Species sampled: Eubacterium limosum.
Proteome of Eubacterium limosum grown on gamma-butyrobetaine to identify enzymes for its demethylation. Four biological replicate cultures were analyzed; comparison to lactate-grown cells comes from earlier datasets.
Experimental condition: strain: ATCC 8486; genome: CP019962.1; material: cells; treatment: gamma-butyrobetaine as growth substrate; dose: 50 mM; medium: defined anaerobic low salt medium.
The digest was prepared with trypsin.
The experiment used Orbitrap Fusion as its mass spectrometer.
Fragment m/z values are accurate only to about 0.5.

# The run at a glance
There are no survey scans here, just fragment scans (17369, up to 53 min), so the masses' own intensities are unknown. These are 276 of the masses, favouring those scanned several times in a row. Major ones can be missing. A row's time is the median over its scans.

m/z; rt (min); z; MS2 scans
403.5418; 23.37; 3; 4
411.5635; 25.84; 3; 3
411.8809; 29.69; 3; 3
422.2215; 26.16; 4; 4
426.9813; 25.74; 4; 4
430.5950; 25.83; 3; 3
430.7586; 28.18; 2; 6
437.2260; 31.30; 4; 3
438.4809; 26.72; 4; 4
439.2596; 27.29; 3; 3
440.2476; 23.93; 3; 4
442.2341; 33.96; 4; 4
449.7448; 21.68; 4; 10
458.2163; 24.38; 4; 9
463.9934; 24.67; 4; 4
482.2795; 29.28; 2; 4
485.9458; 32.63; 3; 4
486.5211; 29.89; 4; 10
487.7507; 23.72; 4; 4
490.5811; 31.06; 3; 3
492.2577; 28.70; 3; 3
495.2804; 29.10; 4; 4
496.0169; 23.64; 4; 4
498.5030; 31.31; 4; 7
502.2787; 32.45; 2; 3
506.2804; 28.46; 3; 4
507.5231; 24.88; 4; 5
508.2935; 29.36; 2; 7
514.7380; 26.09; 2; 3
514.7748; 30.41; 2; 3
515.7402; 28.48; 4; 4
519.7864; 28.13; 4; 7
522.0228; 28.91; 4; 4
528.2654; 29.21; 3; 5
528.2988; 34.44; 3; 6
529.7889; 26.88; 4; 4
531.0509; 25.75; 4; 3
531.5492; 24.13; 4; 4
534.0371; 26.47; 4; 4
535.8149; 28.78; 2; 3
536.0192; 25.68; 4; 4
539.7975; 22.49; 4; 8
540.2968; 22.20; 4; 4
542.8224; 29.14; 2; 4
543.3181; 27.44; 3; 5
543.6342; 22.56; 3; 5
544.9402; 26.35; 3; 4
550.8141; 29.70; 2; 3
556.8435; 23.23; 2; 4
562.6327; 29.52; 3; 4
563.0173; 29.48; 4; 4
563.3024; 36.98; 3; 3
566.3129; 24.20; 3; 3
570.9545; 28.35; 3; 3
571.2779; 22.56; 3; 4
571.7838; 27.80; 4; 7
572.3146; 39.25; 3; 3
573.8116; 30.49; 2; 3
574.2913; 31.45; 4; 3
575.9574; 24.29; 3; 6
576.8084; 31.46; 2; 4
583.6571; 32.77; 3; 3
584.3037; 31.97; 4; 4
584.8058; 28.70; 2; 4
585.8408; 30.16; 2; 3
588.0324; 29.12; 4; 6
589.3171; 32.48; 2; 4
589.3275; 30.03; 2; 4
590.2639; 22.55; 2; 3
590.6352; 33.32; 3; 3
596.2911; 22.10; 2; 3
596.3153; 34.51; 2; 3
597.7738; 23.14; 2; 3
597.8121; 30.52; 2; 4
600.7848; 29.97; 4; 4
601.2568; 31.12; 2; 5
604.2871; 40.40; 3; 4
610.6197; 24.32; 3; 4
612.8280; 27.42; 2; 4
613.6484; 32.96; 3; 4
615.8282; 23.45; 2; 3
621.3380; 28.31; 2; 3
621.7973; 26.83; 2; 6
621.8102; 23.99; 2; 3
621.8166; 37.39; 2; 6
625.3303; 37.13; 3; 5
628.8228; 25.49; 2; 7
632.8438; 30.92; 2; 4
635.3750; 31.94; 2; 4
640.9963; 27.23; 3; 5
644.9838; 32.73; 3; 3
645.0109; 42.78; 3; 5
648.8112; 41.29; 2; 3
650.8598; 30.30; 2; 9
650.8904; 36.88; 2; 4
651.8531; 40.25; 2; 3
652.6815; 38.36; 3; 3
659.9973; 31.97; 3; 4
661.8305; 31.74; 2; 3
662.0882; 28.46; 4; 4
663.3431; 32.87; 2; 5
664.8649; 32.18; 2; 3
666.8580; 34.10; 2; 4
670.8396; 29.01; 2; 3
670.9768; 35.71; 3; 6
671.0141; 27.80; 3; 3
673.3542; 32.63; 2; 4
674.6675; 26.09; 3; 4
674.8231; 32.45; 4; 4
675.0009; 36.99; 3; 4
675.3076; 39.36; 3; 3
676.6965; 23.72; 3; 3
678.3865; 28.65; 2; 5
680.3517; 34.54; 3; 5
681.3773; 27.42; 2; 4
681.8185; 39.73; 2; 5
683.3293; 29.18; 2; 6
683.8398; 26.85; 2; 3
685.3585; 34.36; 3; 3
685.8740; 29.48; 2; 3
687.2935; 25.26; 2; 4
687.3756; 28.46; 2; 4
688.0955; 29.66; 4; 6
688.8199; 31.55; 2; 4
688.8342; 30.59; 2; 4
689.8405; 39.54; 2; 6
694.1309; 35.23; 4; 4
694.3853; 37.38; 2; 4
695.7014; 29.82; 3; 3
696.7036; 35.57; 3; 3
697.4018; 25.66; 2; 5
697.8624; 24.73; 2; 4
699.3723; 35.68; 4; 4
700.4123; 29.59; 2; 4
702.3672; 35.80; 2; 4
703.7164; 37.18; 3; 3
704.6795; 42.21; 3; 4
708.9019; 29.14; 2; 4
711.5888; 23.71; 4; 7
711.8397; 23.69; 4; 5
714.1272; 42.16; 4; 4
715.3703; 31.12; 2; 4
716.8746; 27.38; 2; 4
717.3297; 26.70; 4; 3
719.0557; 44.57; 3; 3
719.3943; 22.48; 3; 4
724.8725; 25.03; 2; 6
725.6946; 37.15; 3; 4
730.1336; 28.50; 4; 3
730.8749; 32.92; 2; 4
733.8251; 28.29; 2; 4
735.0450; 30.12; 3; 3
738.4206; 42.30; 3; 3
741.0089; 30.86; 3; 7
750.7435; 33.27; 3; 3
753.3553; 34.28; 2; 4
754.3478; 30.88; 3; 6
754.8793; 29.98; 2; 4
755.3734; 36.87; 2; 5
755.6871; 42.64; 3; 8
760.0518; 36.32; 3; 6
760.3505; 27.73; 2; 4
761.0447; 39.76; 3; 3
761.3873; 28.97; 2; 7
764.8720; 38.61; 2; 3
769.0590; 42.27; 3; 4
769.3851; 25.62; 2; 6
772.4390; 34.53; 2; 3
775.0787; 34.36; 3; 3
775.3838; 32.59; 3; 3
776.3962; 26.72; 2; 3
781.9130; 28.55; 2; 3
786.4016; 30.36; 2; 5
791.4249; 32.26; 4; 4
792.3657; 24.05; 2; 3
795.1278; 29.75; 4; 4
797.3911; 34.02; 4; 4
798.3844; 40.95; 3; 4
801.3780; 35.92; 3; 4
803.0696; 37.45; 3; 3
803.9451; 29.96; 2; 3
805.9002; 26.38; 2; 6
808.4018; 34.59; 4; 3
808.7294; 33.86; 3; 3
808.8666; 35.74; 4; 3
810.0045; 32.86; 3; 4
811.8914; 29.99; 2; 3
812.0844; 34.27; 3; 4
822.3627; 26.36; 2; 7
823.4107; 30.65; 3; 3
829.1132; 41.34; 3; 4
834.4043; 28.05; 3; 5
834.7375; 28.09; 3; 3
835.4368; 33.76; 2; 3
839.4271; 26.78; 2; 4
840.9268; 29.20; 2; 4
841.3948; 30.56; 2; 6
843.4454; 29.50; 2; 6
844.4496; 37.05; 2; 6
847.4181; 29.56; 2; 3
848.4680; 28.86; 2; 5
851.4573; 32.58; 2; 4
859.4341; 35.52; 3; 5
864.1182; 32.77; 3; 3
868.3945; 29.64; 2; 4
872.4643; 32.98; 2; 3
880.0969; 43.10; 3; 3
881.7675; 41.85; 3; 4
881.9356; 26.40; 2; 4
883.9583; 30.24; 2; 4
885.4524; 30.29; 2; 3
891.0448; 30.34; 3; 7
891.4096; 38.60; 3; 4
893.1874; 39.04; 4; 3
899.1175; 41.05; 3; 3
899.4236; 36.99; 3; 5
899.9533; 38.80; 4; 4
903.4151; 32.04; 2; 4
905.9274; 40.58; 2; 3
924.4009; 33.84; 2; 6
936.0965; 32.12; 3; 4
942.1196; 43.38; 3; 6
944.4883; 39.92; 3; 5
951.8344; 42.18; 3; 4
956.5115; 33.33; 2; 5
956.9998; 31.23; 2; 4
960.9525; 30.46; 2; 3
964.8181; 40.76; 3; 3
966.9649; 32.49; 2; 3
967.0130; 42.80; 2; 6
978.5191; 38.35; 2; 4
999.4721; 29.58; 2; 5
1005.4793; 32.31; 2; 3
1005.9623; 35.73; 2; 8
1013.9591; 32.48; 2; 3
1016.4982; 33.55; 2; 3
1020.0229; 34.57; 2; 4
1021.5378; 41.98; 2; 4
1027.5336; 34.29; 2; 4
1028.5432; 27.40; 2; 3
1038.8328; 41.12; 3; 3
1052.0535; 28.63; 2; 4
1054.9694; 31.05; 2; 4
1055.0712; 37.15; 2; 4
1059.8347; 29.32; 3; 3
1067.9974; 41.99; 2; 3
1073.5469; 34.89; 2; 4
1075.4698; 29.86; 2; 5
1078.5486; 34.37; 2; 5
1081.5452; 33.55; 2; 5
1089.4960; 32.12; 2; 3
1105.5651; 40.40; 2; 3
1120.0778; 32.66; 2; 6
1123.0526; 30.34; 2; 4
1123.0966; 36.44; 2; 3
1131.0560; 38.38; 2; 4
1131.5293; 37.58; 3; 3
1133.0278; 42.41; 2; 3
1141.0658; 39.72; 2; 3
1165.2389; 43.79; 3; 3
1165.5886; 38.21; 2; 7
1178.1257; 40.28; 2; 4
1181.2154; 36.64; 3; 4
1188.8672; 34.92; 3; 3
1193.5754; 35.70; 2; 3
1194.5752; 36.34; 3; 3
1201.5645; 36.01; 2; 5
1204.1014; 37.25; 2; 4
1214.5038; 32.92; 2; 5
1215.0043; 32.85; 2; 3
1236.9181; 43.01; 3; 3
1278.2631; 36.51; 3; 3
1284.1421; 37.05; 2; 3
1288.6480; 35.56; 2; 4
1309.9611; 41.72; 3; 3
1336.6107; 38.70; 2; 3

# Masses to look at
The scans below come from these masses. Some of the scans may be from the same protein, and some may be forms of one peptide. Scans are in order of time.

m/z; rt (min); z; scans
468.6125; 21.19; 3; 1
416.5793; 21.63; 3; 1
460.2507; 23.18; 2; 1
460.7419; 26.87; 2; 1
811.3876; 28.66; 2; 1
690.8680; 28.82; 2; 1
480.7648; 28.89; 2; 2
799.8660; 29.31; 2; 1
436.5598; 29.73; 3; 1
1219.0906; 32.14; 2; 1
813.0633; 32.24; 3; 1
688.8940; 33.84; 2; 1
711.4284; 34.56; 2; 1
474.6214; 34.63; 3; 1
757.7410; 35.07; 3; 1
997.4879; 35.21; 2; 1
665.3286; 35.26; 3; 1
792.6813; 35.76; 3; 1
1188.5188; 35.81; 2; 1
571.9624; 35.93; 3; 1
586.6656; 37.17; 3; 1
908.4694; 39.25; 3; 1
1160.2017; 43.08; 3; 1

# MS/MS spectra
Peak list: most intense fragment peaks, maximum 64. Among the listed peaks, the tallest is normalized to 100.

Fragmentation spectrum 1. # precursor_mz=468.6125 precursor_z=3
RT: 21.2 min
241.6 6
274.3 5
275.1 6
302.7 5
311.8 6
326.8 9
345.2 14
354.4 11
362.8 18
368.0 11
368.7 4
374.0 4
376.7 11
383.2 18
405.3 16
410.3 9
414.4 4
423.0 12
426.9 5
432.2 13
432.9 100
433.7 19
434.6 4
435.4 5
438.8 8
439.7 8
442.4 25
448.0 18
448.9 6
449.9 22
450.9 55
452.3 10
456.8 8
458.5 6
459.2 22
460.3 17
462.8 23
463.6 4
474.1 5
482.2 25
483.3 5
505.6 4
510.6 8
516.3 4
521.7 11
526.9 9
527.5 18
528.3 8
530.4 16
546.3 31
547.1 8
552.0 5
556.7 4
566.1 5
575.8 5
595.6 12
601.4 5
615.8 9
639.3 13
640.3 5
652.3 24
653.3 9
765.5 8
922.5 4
ID: RKPQELGIHAVR [almost certain, 99%]
Peak labels:
274.3 y2 +VR
345.2 y3 +A
482.2 y4 +H
241.6 y4++
652.3 y6 +GI
326.8 y6++
765.5 y7 +L
383.2 y7++
448.0 y8++ +E
639.3 b5
376.7 b6++ +L
405.3 b7++ +G
922.5 b8 +I
530.4 b9++ +H
438.8 y8-H2O++
462.8 precursor-H2O+++
483.3 y4 iso1
640.3 b5 iso1
653.3 y6 iso1

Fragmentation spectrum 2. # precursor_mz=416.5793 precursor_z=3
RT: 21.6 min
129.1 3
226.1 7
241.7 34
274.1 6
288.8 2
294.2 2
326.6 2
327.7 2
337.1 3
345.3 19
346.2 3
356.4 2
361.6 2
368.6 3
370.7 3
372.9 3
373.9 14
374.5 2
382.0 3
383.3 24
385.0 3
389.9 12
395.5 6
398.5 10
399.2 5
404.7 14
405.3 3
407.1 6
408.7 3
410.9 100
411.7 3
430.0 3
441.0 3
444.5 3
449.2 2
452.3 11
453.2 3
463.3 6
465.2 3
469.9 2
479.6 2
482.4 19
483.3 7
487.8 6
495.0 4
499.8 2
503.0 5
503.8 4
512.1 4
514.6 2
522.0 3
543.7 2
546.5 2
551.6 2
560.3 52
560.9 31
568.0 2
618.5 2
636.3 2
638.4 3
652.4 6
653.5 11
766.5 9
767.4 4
Relative to scan 1, this peptide measures about 156.10 Da lighter. Recurring here: scan 1's y3, y4, y4++, y6 and y7++. Shifted by that mass, divided by the ion's charge: that scan's b8 to 766.5 (b7 here), b9++ to 452.3 (b8++ here).
ID: KPQELGIHAVR [almost certain, 99%]
Peak labels:
345.3 y3 +AVR
482.4 y4 +H
241.7 y4++
652.4 y6 +GI
383.3 y7++ +L
560.3 y10++ +PQE
373.9 y10+++
226.1 b2 +KP
653.5 b6
766.5 b7 +I
452.3 b8++ +H
410.9 precursor-H2O+++
767.4 b7 iso1

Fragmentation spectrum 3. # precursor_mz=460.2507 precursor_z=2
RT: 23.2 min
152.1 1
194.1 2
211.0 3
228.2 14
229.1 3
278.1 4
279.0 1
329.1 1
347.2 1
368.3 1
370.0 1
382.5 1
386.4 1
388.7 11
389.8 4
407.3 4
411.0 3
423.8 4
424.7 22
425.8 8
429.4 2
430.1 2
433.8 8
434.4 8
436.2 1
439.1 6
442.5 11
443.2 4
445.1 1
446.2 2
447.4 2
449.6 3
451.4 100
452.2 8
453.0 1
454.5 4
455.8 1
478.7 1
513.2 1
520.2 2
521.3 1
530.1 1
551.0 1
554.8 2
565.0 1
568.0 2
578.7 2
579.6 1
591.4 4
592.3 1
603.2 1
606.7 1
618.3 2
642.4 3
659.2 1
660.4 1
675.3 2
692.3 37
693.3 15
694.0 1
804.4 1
ID: VQTAIEMK [almost certain, 99%]
Peak labels:
278.1 y2 +MK
407.3 y3 +E
591.4 y5 +AI
692.3 y6 +T
228.2 b2 +VQ
642.4 b6
211.0 b2-NH3
451.4 precursor-H2O++
592.3 y5 iso1
693.3 y6 iso1

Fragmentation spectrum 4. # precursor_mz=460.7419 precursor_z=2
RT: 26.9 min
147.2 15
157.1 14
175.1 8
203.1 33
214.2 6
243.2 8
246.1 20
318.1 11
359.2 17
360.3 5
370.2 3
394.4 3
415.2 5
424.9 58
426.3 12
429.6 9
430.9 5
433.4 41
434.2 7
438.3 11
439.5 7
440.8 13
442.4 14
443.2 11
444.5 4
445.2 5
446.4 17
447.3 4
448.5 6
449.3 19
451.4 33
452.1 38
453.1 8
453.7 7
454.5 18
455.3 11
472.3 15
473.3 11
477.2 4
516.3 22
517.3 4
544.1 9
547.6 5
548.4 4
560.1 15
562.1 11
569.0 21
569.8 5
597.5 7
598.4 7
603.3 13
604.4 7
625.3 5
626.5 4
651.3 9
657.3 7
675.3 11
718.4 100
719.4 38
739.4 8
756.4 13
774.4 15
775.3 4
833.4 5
ID: SDDMLIVK [almost certain, 99%]
Peak labels:
147.2 y1 +K
246.1 y2 +V
359.2 y3 +I
472.3 y4 +L
603.3 y5 +M
718.4 y6 +D
833.4 y7 +D
203.1 b2 +SD
318.1 b3 +D
562.1 b5 +ML
675.3 b6 +I
774.4 b7 +V
544.1 b5-H2O
657.3 b6-H2O
756.4 b7-H2O
175.1 a2
452.1 precursor-H2O++
360.3 y3 iso1
719.4 y6 iso1
775.3 b7 iso1

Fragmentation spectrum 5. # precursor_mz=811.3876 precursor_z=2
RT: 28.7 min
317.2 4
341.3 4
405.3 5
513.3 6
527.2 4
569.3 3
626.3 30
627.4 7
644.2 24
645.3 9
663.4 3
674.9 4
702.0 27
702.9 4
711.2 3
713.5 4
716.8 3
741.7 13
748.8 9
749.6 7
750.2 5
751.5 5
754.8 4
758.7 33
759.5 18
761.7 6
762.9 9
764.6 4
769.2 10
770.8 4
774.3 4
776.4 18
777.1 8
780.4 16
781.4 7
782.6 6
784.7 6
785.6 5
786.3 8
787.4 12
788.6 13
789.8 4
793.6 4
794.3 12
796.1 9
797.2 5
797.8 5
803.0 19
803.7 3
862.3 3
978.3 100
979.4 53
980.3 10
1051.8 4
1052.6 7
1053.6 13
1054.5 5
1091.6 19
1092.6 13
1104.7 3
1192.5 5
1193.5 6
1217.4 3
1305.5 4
ID: VGC[Carbamidomethyl]LTLPMSSGNTER [almost certain, 99%]
Peak labels:
405.3 y3 +TER
663.4 y6 +SGN
750.2 y7 +S
978.3 y9 +PM
1091.6 y10 +L
1192.5 y11 +T
1305.5 y12 +L
317.2 b3 +VGC[Carbamidomethyl]
644.2 b6 +LTL
1217.4 b12
513.3 b5-H2O
626.3 b6-H2O
627.4 b6-H2O iso1
645.3 b6 iso1
979.4 y9 iso1
1092.6 y10 iso1

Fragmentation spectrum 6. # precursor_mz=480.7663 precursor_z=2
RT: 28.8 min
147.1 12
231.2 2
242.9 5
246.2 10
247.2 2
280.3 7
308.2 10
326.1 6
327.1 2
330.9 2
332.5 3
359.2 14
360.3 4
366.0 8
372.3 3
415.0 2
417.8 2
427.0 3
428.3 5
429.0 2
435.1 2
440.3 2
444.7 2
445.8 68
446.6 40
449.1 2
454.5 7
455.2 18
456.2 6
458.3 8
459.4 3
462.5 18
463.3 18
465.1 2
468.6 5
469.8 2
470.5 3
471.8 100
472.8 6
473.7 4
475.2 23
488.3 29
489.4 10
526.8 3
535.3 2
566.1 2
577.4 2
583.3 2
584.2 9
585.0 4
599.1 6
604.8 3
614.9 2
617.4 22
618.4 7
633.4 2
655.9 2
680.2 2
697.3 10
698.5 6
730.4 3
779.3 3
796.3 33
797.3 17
ID: ETLEELVK [almost certain, 99%]
Peak labels:
147.1 y1 +K
246.2 y2 +V
359.2 y3 +L
488.3 y4 +E
617.4 y5 +E
730.4 y6 +L
231.2 b2 +ET
326.1 b3-H2O
455.2 b4-H2O
584.2 b5-H2O
697.3 b6-H2O
796.3 b7-H2O
471.8 precursor-H2O++
360.3 y3 iso1
456.2 b4-H2O iso1
489.4 y4 iso1
585.0 b5-H2O iso1
618.4 y5 iso1
797.3 b7-H2O iso1

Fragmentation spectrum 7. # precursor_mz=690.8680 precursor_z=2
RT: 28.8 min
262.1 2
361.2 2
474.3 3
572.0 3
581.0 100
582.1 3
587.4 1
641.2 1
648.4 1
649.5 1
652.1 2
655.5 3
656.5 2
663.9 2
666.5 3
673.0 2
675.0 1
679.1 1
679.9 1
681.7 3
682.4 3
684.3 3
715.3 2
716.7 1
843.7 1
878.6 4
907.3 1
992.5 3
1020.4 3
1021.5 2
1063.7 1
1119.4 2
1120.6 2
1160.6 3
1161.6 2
ID: GYPANYQIIVSR [almost certain, 99%]
Peak labels:
262.1 y2 +SR
361.2 y3 +V
474.3 y4 +I
587.4 y5 +I
715.3 y6 +Q
878.6 y7 +Y
1160.6 y10 +PAN
581.0 y10++
1020.4 b9
1119.4 b10 +V
1021.5 b9 iso1
1120.6 b10 iso1
1161.6 y10 iso1

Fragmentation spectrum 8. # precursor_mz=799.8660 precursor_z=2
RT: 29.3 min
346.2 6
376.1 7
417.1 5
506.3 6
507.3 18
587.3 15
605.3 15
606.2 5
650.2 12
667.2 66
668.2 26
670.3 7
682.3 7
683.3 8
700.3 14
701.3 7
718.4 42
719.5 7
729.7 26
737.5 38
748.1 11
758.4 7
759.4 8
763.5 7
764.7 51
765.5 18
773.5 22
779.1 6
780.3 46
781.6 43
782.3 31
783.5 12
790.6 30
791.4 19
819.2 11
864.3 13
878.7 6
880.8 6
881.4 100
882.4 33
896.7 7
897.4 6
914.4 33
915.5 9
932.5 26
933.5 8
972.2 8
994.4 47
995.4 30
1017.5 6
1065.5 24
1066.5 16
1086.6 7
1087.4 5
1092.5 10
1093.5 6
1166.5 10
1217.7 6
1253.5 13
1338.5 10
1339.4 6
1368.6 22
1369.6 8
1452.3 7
ID: VMDSTAITLC[Carbamidomethyl]MDNK [almost certain, 99%]
Peak labels:
376.1 y3 +DNK
507.3 y4 +M
667.2 y5 +C[Carbamidomethyl]
780.3 y6 +L
881.4 y7 +T
994.4 y8 +I
1065.5 y9 +A
1166.5 y10 +T
1253.5 y11 +S
1368.6 y12 +D
346.2 b3 +VMD
605.3 b6 +STA
718.4 b7 +I
819.2 b8 +T
932.5 b9 +L
1092.5 b10 +C[Carbamidomethyl]
1338.5 b12 +MD
650.2 y5-NH3
763.5 y6-NH3
864.3 y7-NH3
587.3 b6-H2O
700.3 b7-H2O
914.4 b9-H2O
506.3 a5
606.2 b6 iso1
668.2 y5 iso1
719.5 b7 iso1
882.4 y7 iso1
915.5 b9-H2O iso1
933.5 b9 iso1
995.4 y8 iso1
1066.5 y9 iso1
1093.5 b10 iso1
1339.4 b12 iso1
1369.6 y12 iso1

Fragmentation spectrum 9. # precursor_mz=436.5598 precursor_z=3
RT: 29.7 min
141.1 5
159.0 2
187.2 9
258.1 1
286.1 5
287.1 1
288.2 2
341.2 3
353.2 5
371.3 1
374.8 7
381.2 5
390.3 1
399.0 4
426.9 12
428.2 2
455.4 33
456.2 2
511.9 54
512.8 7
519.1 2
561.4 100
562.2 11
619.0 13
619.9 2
ID: ADVIIDFSHYK [almost certain, 99%]
Peak labels:
341.2 y5++
455.4 y7++ +ID
511.9 y8++ +I
561.4 y9++ +V
619.0 y10++ +D
187.2 b2 +AD
286.1 b3 +V
381.2 b4-H2O
159.0 a2

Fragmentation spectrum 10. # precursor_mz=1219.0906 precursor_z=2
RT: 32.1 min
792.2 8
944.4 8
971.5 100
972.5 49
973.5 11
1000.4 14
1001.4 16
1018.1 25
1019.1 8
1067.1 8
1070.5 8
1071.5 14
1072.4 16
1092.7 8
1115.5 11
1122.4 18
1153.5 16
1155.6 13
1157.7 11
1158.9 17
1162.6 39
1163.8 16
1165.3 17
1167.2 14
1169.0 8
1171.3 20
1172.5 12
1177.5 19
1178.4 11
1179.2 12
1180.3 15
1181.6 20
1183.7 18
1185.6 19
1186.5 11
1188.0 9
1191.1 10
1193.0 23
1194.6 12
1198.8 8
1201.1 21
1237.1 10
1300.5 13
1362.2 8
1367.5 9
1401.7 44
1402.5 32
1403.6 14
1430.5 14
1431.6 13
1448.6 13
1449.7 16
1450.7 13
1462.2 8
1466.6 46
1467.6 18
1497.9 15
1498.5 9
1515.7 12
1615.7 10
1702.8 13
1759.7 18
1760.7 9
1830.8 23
ID: EGSYVAAGSTITDDVPEDTLAVAR [highly likely, 90%]
Peak labels:
971.5 y9
1070.5 y10 +V
1185.6 y11 +D
1300.5 y12 +D
1401.7 y13 +T
1615.7 y15 +TI
1702.8 y16 +S
1759.7 y17 +G
1830.8 y18 +A
1367.5 b14
1466.6 b15 +V
1448.6 b15-H2O
972.5 y9 iso1
1186.5 y11 iso1
1402.5 y13 iso1
1467.6 b15 iso1
1760.7 y17 iso1

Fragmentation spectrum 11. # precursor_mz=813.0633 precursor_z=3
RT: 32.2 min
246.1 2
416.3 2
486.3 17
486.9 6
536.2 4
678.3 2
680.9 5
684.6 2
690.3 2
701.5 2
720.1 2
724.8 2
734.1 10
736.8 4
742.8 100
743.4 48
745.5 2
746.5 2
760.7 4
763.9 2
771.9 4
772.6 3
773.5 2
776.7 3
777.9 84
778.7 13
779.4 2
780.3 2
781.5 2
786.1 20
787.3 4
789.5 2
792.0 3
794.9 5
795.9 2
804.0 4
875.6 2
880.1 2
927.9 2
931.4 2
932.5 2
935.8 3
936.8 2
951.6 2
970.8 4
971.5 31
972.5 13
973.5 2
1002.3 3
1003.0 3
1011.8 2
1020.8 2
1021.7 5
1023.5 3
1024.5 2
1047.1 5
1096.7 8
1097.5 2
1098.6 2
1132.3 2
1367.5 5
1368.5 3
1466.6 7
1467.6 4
The same neutral mass as scan 10, at another charge and at about the same time. Recurring here: that scan's b14, b15 and y9.
ID: EGSYVAAGSTITDDVPEDTLAVAR [highly likely, 90%]
Peak labels:
745.5 y7
971.5 y9 +PE
486.3 y9++
701.5 y13++
536.2 b5
1367.5 b14
1466.6 b15 +V
734.1 b15++
1047.1 b21++
1096.7 b22++ +V
724.8 b15-H2O++
972.5 y9 iso1
1368.5 b14 iso1
1467.6 b15 iso1

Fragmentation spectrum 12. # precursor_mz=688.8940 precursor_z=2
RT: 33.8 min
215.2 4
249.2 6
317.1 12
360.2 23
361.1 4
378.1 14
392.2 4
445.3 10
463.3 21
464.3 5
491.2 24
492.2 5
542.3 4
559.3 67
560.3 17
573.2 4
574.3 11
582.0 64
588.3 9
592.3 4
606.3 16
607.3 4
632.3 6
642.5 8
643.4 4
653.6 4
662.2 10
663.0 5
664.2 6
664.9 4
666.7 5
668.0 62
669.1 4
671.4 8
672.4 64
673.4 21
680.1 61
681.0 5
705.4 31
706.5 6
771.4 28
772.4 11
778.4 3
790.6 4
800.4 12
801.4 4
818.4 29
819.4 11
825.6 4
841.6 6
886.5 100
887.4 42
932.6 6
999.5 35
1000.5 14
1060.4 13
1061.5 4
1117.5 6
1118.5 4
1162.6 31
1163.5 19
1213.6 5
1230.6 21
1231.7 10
ID: LTYIDVINQGLK [almost certain, 99%]
Peak labels:
317.1 y3 +GLK
445.3 y4 +Q
559.3 y5 +N
672.4 y6 +I
771.4 y7 +V
886.5 y8 +D
999.5 y9 +I
1162.6 y10 +Y
582.0 y10++
632.3 y11++ +T
215.2 b2 +LT
378.1 b3 +Y
491.2 b4 +I
606.3 b5 +D
705.4 b6 +V
818.4 b7 +I
932.6 b8 +N
1060.4 b9 +Q
1117.5 b10 +G
1230.6 b11 +L
542.3 y5-NH3
360.2 b3-H2O
588.3 b5-H2O
800.4 b7-H2O
1213.6 b11-NH3
463.3 a4
680.1 precursor-H2O++
492.2 b4 iso1
560.3 y5 iso1
607.3 b5 iso1
673.4 y6 iso1
706.5 b6 iso1
772.4 y7 iso1
801.4 b7-H2O iso1
819.4 b7 iso1
887.4 y8 iso1
1000.5 y9 iso1
1061.5 b9 iso1
1118.5 b10 iso1
1163.5 y10 iso1
1231.7 b11 iso1

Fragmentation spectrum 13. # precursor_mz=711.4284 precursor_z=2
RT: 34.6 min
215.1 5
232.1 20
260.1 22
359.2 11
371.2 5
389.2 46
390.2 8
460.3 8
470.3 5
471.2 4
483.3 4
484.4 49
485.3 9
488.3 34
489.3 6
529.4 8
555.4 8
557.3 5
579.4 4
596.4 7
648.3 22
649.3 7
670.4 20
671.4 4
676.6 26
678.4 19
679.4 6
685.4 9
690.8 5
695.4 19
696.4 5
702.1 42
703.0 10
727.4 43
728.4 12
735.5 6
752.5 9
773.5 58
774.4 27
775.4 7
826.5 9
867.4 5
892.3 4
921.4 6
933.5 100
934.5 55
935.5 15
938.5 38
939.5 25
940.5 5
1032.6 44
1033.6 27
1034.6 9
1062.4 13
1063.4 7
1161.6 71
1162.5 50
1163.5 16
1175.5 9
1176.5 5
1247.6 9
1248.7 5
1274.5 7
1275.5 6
ID: GNVLVLVGDAPLVR [almost certain, 99%]
Peak labels:
484.4 y4
555.4 y5 +A
670.4 y6 +D
727.4 y7 +G
826.5 y8 +V
470.3 y9++ +L
483.3 b5
596.4 b6 +L
695.4 b7 +V
752.5 b8 +G
867.4 b9 +D
938.5 b10 +A
1247.6 b13 +PLV
579.4 b6-NH3
678.4 b7-NH3
735.5 b8-NH3
702.1 precursor-H2O++
485.3 y4 iso1
671.4 y6 iso1
679.4 b7-NH3 iso1
696.4 b7 iso1
728.4 y7 iso1
1248.7 b13 iso1

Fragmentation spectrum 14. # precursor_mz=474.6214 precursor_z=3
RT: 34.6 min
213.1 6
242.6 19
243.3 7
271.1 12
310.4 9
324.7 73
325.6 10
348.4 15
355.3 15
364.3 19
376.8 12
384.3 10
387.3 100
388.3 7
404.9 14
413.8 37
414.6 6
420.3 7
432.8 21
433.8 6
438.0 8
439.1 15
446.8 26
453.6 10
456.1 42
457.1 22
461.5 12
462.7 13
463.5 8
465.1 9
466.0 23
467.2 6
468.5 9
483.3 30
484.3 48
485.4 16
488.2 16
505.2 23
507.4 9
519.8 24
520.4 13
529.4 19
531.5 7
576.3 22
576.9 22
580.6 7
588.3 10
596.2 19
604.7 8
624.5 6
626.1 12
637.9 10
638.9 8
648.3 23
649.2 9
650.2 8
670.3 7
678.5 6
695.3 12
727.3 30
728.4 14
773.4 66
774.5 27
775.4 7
Same neutral mass as scan 13, in a different charge state and at about the same time. Shared peaks include that scan's b5, b6, b7, y4, y6 and y7.
ID: GNVLVLVGDAPLVR [almost certain, 99%]
Peak labels:
387.3 y3 +LVR
484.3 y4 +P
670.3 y6 +DA
727.3 y7 +G
364.3 y7++
413.8 y8++ +V
519.8 y10++ +VL
576.3 y11++ +L
626.1 y12++ +V
271.1 b3 +GNV
384.3 b4 +L
483.3 b5 +V
596.2 b6 +L
695.3 b7 +V
348.4 b7++
376.8 b8++ +G
624.5 b13++
678.5 b7-NH3
388.3 y3 iso1
485.4 y4 iso1
728.4 y7 iso1

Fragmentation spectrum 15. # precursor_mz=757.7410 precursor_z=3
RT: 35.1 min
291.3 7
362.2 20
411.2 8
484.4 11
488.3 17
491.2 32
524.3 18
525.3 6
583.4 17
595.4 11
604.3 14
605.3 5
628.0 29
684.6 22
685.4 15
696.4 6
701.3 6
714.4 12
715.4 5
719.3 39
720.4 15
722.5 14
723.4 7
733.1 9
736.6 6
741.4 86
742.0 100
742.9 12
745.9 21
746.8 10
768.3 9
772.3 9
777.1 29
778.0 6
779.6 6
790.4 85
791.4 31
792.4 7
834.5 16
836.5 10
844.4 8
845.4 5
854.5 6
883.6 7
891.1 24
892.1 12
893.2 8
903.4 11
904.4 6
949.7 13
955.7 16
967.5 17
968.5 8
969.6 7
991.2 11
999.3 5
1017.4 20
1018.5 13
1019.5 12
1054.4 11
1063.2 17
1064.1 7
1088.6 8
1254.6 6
ID: TPIVIATTGLSEANLADIEAGSK [almost certain, 99%]
Peak labels:
362.2 y4
491.2 y5 +E
604.3 y6 +I
719.3 y7 +D
790.4 y8 +A
903.4 y9 +L
1017.4 y10 +N
1088.6 y11 +A
411.2 b4
524.3 b5 +I
595.4 b6 +A
696.4 b7 +T
854.5 b9 +TG
967.5 b10 +L
484.4 b10++
1254.6 b13 +SEA
628.0 b13++
741.4 b15++ +NL
777.1 b16++ +A
834.5 b17++ +D
891.1 b18++ +I
955.7 b19++ +E
991.2 b20++ +A
1063.2 b22++ +GS
701.3 y7-H2O
772.3 y8-H2O
836.5 b9-H2O
583.4 b12-H2O++
525.3 b5 iso1
605.3 y6 iso1
720.4 y7 iso1
791.4 y8 iso1
904.4 y9 iso1
968.5 b10 iso1
1018.5 y10 iso1

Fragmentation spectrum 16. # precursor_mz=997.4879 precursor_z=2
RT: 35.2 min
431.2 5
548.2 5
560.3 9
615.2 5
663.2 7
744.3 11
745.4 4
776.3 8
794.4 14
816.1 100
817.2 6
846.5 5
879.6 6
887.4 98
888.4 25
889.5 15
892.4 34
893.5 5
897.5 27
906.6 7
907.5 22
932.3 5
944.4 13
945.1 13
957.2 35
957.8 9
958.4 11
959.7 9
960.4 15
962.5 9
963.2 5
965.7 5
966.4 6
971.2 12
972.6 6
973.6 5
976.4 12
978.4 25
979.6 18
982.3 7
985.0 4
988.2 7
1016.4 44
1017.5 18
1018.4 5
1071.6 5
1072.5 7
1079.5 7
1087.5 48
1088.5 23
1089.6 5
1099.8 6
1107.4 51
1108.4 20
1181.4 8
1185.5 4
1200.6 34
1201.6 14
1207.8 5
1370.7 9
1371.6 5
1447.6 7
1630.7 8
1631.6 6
ID: EAYPYGLLAEPLENC[Carbamidomethyl]VR [almost certain, 99%]
Peak labels:
548.2 y4
887.4 y7 +PLE
1016.4 y8 +E
1087.5 y9 +A
1200.6 y10 +L
1370.7 y12 +GL
1630.7 y14 +PY
816.1 y14++
897.5 y15++ +Y
794.4 b7
907.5 b8 +L
978.4 b9 +A
1107.4 b10 +E
663.2 b6-H2O
776.3 b7-H2O
960.4 b9-H2O
1079.5 a10
888.4 y7 iso1
979.6 b9 iso1
1017.5 y8 iso1
1088.5 y9 iso1
1108.4 b10 iso1
1201.6 y10 iso1
1371.6 y12 iso1
1631.6 y14 iso1

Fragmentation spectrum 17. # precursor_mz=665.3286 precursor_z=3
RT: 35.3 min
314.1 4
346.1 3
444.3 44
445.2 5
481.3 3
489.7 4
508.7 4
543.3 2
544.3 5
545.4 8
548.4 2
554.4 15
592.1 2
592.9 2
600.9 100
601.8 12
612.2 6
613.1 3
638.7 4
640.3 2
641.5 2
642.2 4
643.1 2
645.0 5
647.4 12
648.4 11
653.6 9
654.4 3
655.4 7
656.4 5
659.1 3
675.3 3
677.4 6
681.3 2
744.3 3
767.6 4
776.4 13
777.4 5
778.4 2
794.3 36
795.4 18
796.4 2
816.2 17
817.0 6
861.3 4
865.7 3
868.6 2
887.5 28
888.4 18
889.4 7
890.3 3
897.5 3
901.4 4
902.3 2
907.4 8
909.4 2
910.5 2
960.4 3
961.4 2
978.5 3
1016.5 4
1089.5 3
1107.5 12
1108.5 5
Same neutral mass as scan 16, in a different charge state and at about the same time. Recurring here: scan 16's b8, b9, b10, y4, y7, y8, y14++ and y15++.
ID: EAYPYGLLAEPLENC[Carbamidomethyl]VR [almost certain, 99%]
Peak labels:
548.4 y4
887.5 y7 +PLE
444.3 y7++
1016.5 y8 +E
508.7 y8++
544.3 y9++ +A
600.9 y10++ +L
816.2 y14++
897.5 y15++ +Y
681.3 b6
794.3 b7 +L
907.4 b8 +L
978.5 b9 +A
489.7 b9++
1107.5 b10 +E
554.4 b10++
346.1 b3-H2O
776.4 b7-H2O
960.4 b9-H2O
1089.5 b10-H2O
545.4 b10-H2O++
777.4 b7-H2O iso1
795.4 b7 iso1
888.4 y7 iso1
961.4 b9-H2O iso1
1108.5 b10 iso1

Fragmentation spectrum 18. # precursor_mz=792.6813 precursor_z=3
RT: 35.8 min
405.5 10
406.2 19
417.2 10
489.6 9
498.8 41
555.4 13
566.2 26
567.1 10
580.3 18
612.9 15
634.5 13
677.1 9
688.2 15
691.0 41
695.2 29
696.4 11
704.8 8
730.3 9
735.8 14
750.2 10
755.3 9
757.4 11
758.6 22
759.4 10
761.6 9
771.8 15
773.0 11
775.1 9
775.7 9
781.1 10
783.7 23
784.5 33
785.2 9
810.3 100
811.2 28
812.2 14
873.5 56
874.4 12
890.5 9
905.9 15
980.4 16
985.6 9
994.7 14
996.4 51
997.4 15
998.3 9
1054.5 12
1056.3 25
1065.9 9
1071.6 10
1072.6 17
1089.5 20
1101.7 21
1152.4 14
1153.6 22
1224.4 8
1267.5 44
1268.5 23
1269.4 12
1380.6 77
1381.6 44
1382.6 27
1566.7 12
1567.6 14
ID: VVAFYTQDDIDLWDEC[Carbamidomethyl]C[Carbamidomethyl]AR [almost certain, 99%]
Peak labels:
406.2 y3 +C[Carbamidomethyl]AR
566.2 y4 +C[Carbamidomethyl]
695.2 y5 +E
810.3 y6 +D
996.4 y7 +W
498.8 y7++
555.4 y8++ +L
1224.4 y9 +D
612.9 y9++
1567.6 y12 +DDI
784.5 y12++
980.4 y15++ +YTQ
1089.5 y17++ +AF
417.2 b4
580.3 b5 +Y
1152.4 b10
1267.5 b11 +D
634.5 b11++
1380.6 b12 +L
691.0 b12++
1566.7 b13 +W
905.9 b15++ +DE
1065.9 b17++ +C[Carbamidomethyl]C[Carbamidomethyl]
1101.7 b18++ +A
567.1 y4 iso1
696.4 y5 iso1
811.2 y6 iso1
997.4 y7 iso1
1268.5 b11 iso1
1381.6 b12 iso1

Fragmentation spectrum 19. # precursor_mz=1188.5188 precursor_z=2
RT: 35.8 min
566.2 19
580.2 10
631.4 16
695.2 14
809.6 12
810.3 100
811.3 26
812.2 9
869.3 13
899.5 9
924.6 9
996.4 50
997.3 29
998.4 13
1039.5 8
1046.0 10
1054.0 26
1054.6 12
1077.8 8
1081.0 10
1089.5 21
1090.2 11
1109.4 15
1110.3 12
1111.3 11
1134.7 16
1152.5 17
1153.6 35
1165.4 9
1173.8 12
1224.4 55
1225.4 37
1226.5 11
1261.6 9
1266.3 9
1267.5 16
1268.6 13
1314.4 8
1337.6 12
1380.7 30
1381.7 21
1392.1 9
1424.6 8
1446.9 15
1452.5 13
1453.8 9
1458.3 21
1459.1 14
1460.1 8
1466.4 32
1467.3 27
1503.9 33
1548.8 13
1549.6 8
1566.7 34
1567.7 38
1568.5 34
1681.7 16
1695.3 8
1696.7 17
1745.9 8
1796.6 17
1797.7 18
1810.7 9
Same neutral mass as scan 18, at another charge and at about the same time. Recurring here: that scan's b13, y4, y5, y6, y7, y9, y12 and y17++.
ID: VVAFYTQDDIDLWDEC[Carbamidomethyl]C[Carbamidomethyl]AR [almost certain, 99%]
Peak labels:
566.2 y4
695.2 y5 +E
810.3 y6 +D
996.4 y7 +W
1109.4 y8 +L
1224.4 y9 +D
1337.6 y10 +I
1452.5 y11 +D
1567.7 y12 +D
1796.6 y14 +TQ
1054.0 y16++ +FY
1089.5 y17++ +A
580.2 b5
1039.5 b9
1152.5 b10 +I
1267.5 b11 +D
1380.7 b12 +L
1566.7 b13 +W
1681.7 b14 +D
1810.7 b15 +E
1548.8 b13-H2O
811.3 y6 iso1
997.3 y7 iso1
1110.3 y8 iso1
1225.4 y9 iso1
1268.6 b11 iso1
1381.7 b12 iso1
1568.5 y12 iso1
1797.7 y14 iso1

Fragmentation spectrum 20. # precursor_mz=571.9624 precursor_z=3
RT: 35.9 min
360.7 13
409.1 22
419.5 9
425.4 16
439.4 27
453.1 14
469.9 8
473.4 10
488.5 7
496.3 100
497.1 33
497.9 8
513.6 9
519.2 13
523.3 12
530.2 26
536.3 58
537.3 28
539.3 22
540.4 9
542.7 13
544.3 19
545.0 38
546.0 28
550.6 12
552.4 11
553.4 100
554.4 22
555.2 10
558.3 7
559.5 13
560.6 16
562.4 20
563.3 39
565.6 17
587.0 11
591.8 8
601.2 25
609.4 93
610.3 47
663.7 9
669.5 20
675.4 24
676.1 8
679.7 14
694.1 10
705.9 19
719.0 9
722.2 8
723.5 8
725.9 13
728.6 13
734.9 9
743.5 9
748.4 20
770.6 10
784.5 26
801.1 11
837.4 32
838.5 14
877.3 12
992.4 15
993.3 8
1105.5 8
ID: LSRDEFEDLLSYVK [almost certain, 99%]
Peak labels:
409.1 y3 +YVK
496.3 y4 +S
609.4 y5 +L
722.2 y6 +L
837.4 y7 +D
419.5 y7++
801.1 y13++
748.4 b6
877.3 b7 +E
439.4 b7++
992.4 b8 +D
1105.5 b9 +L
553.4 b9++
734.9 b12++ +LSY
784.5 b13++ +V
488.5 b8-NH3++
610.3 y5 iso1
838.5 y7 iso1
993.3 b8 iso1

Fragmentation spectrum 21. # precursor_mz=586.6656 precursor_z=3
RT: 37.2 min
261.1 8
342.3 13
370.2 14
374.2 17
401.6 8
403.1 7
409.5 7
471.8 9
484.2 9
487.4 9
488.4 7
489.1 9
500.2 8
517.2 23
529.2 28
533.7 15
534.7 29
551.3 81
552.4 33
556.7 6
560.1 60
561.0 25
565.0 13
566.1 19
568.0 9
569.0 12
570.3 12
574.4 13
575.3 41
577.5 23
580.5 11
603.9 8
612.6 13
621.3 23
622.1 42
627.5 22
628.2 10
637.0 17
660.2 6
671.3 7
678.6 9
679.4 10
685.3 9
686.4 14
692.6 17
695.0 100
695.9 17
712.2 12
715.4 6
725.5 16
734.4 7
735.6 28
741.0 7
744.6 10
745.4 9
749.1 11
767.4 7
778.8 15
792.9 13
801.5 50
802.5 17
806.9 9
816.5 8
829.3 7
ID: GVNVFPSQIETVLLNK [almost certain, 99%]
Peak labels:
261.1 y2 +NK
374.2 y3 +L
487.4 y4 +L
816.5 y7 +ETV
621.3 y11++
695.0 y12++ +F
744.6 y13++ +V
801.5 y14++ +N
370.2 b4
517.2 b5 +F
829.3 b8 +PSQ
471.8 b9++ +I
500.2 b5-NH3

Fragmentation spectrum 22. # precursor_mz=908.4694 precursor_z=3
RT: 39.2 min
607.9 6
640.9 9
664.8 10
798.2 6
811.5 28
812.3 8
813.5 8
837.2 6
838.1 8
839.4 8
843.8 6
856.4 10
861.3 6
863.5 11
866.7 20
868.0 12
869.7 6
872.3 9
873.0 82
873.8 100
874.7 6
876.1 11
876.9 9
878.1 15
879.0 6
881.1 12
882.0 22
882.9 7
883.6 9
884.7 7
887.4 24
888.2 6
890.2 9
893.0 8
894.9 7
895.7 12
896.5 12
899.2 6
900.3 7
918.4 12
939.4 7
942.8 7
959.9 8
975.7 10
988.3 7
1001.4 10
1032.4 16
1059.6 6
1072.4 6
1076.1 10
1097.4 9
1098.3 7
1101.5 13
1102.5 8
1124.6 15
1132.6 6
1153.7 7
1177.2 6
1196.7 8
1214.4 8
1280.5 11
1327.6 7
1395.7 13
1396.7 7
ID: INTSLMEAGAIIIDPENTYLSVETK isolated at M+1 [highly likely, 90%]
Peak labels:
839.4 y7
1280.5 y11
640.9 y11++
1395.7 y12 +D
811.5 y14++ +II
868.0 y15++ +I
1032.4 y19++
1097.4 y20++ +M
1101.5 b11
607.9 b12++ +I
1327.6 b13 +I
664.8 b13++
900.3 b9-NH3
1196.7 b12-H2O
1102.5 b11 iso1
1396.7 y12 iso1

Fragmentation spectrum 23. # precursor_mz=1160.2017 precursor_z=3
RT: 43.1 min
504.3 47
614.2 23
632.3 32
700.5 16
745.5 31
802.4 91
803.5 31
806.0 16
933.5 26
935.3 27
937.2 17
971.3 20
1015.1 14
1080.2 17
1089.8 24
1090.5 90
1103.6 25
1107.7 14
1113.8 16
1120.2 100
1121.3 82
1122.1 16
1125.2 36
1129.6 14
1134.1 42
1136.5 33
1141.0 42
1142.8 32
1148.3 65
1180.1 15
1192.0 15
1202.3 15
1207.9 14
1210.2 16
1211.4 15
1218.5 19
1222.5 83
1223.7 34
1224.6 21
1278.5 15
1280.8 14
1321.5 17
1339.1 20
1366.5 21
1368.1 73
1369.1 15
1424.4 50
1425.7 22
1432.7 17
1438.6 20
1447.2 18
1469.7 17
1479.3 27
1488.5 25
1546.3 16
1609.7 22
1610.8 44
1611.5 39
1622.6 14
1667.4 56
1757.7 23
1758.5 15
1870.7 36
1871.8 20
ID: DLGSTILC[Carbamidomethyl]C[Carbamidomethyl]TPSYAAFLGETVC[Carbamidomethyl]EMGLQDEIK [highly likely, 90%]
Peak labels:
504.3 y4
632.3 y5 +Q
745.5 y6 +L
802.4 y7 +G
933.5 y8 +M
1222.5 y10 +C[Carbamidomethyl]E
1321.5 y11 +V
935.3 y16++
700.5 b7
1218.5 b11
806.0 b15++
1757.7 b16 +F
1870.7 b17 +L
1339.1 b24++
1424.4 b26++ +GL
1488.5 b27++ +Q
614.2 y5-H2O
1120.2 b21-H2O++
1479.3 b27-H2O++
803.5 y7 iso1
1223.7 y10 iso1
1758.5 b16 iso1
1871.8 b17 iso1

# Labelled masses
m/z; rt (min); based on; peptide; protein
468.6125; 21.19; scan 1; RKPQELGIHAVR; dapB
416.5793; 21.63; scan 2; KPQELGIHAVR; dapB
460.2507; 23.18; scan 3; VQTAIEMK; pyrH
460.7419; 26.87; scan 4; SDDMLIVK; Phenylacetate-coenzyme A ligase (A0AAC9W3Q2)
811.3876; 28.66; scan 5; VGC[Carbamidomethyl]LTLPMSSGNTER; Phenylacetate-coenzyme A ligase (A0AAC9W3Q2)
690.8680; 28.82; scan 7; GYPANYQIIVSR; Phenylacetate-coenzyme A ligase (A0AAC9W3Q2)
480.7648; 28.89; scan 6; ETLEELVK; glmU
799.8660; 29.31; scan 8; VMDSTAITLC[Carbamidomethyl]MDNK; pyrH
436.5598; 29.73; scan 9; ADVIIDFSHYK; dapB
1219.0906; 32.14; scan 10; EGSYVAAGSTITDDVPEDTLAVAR; glmU
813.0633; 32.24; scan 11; EGSYVAAGSTITDDVPEDTLAVAR; glmU
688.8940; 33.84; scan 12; LTYIDVINQGLK; pyrH
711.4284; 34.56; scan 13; GNVLVLVGDAPLVR; glmU
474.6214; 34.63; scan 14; GNVLVLVGDAPLVR; glmU
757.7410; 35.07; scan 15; TPIVIATTGLSEANLADIEAGSK; dapB
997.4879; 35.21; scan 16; EAYPYGLLAEPLENC[Carbamidomethyl]VR; Phenylacetate-coenzyme A ligase (A0AAC9W3Q2)
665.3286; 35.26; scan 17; EAYPYGLLAEPLENC[Carbamidomethyl]VR; Phenylacetate-coenzyme A ligase (A0AAC9W3Q2)
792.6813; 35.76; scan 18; VVAFYTQDDIDLWDEC[Carbamidomethyl]C[Carbamidomethyl]AR; Phenylacetate-coenzyme A ligase (A0AAC9W3Q2)
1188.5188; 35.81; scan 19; VVAFYTQDDIDLWDEC[Carbamidomethyl]C[Carbamidomethyl]AR; Phenylacetate-coenzyme A ligase (A0AAC9W3Q2)
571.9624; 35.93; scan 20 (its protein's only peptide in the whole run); LSRDEFEDLLSYVK; UvrD-like helicase C-terminal domain-containing protein (A0AAC9QV13) (rests on one peptide)
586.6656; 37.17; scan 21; GVNVFPSQIETVLLNK; Phenylacetate-coenzyme A ligase (A0AAC9W3Q2)
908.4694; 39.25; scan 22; INTSLMEAGAIIIDPENTYLSVETK isolated at M+1; glmU
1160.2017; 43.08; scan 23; DLGSTILC[Carbamidomethyl]C[Carbamidomethyl]TPSYAAFLGETVC[Carbamidomethyl]EMGLQDEIK; Phenylacetate-coenzyme A ligase (A0AAC9W3Q2)

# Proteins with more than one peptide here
- Scans 1, 2, 9 and 15: 4 peptides of 4-hydroxy-tetrahydrodipicolinate reductase (dapB, A0AAC9QUP7). These scans cover residues 56-66, 80-102 and 182-193 of its 251 residues.
- Scans 3, 8 and 12: 3 peptides of Uridylate kinase (pyrH, A0A0U3FE51). These scans cover residues 98-105 and 181-206 of its 237 residues.
- Scans 4, 5, 7, 16, 17, 18, 19, 21 and 23: 7 peptides of Phenylacetate-coenzyme A ligase (B2M23_11515, A0AAC9W3Q2). These scans cover residues 72-88, 100-118, 153-167, 174-204 and 327-362 of its 433 residues.
- Scans 6, 10, 11, 13, 14 and 22: 4 peptides of Bifunctional protein GlmU (glmU, A0AAC9QTF8). These scans cover residues 95-108, 110-117, 243-267 and 416-439 of its 460 residues.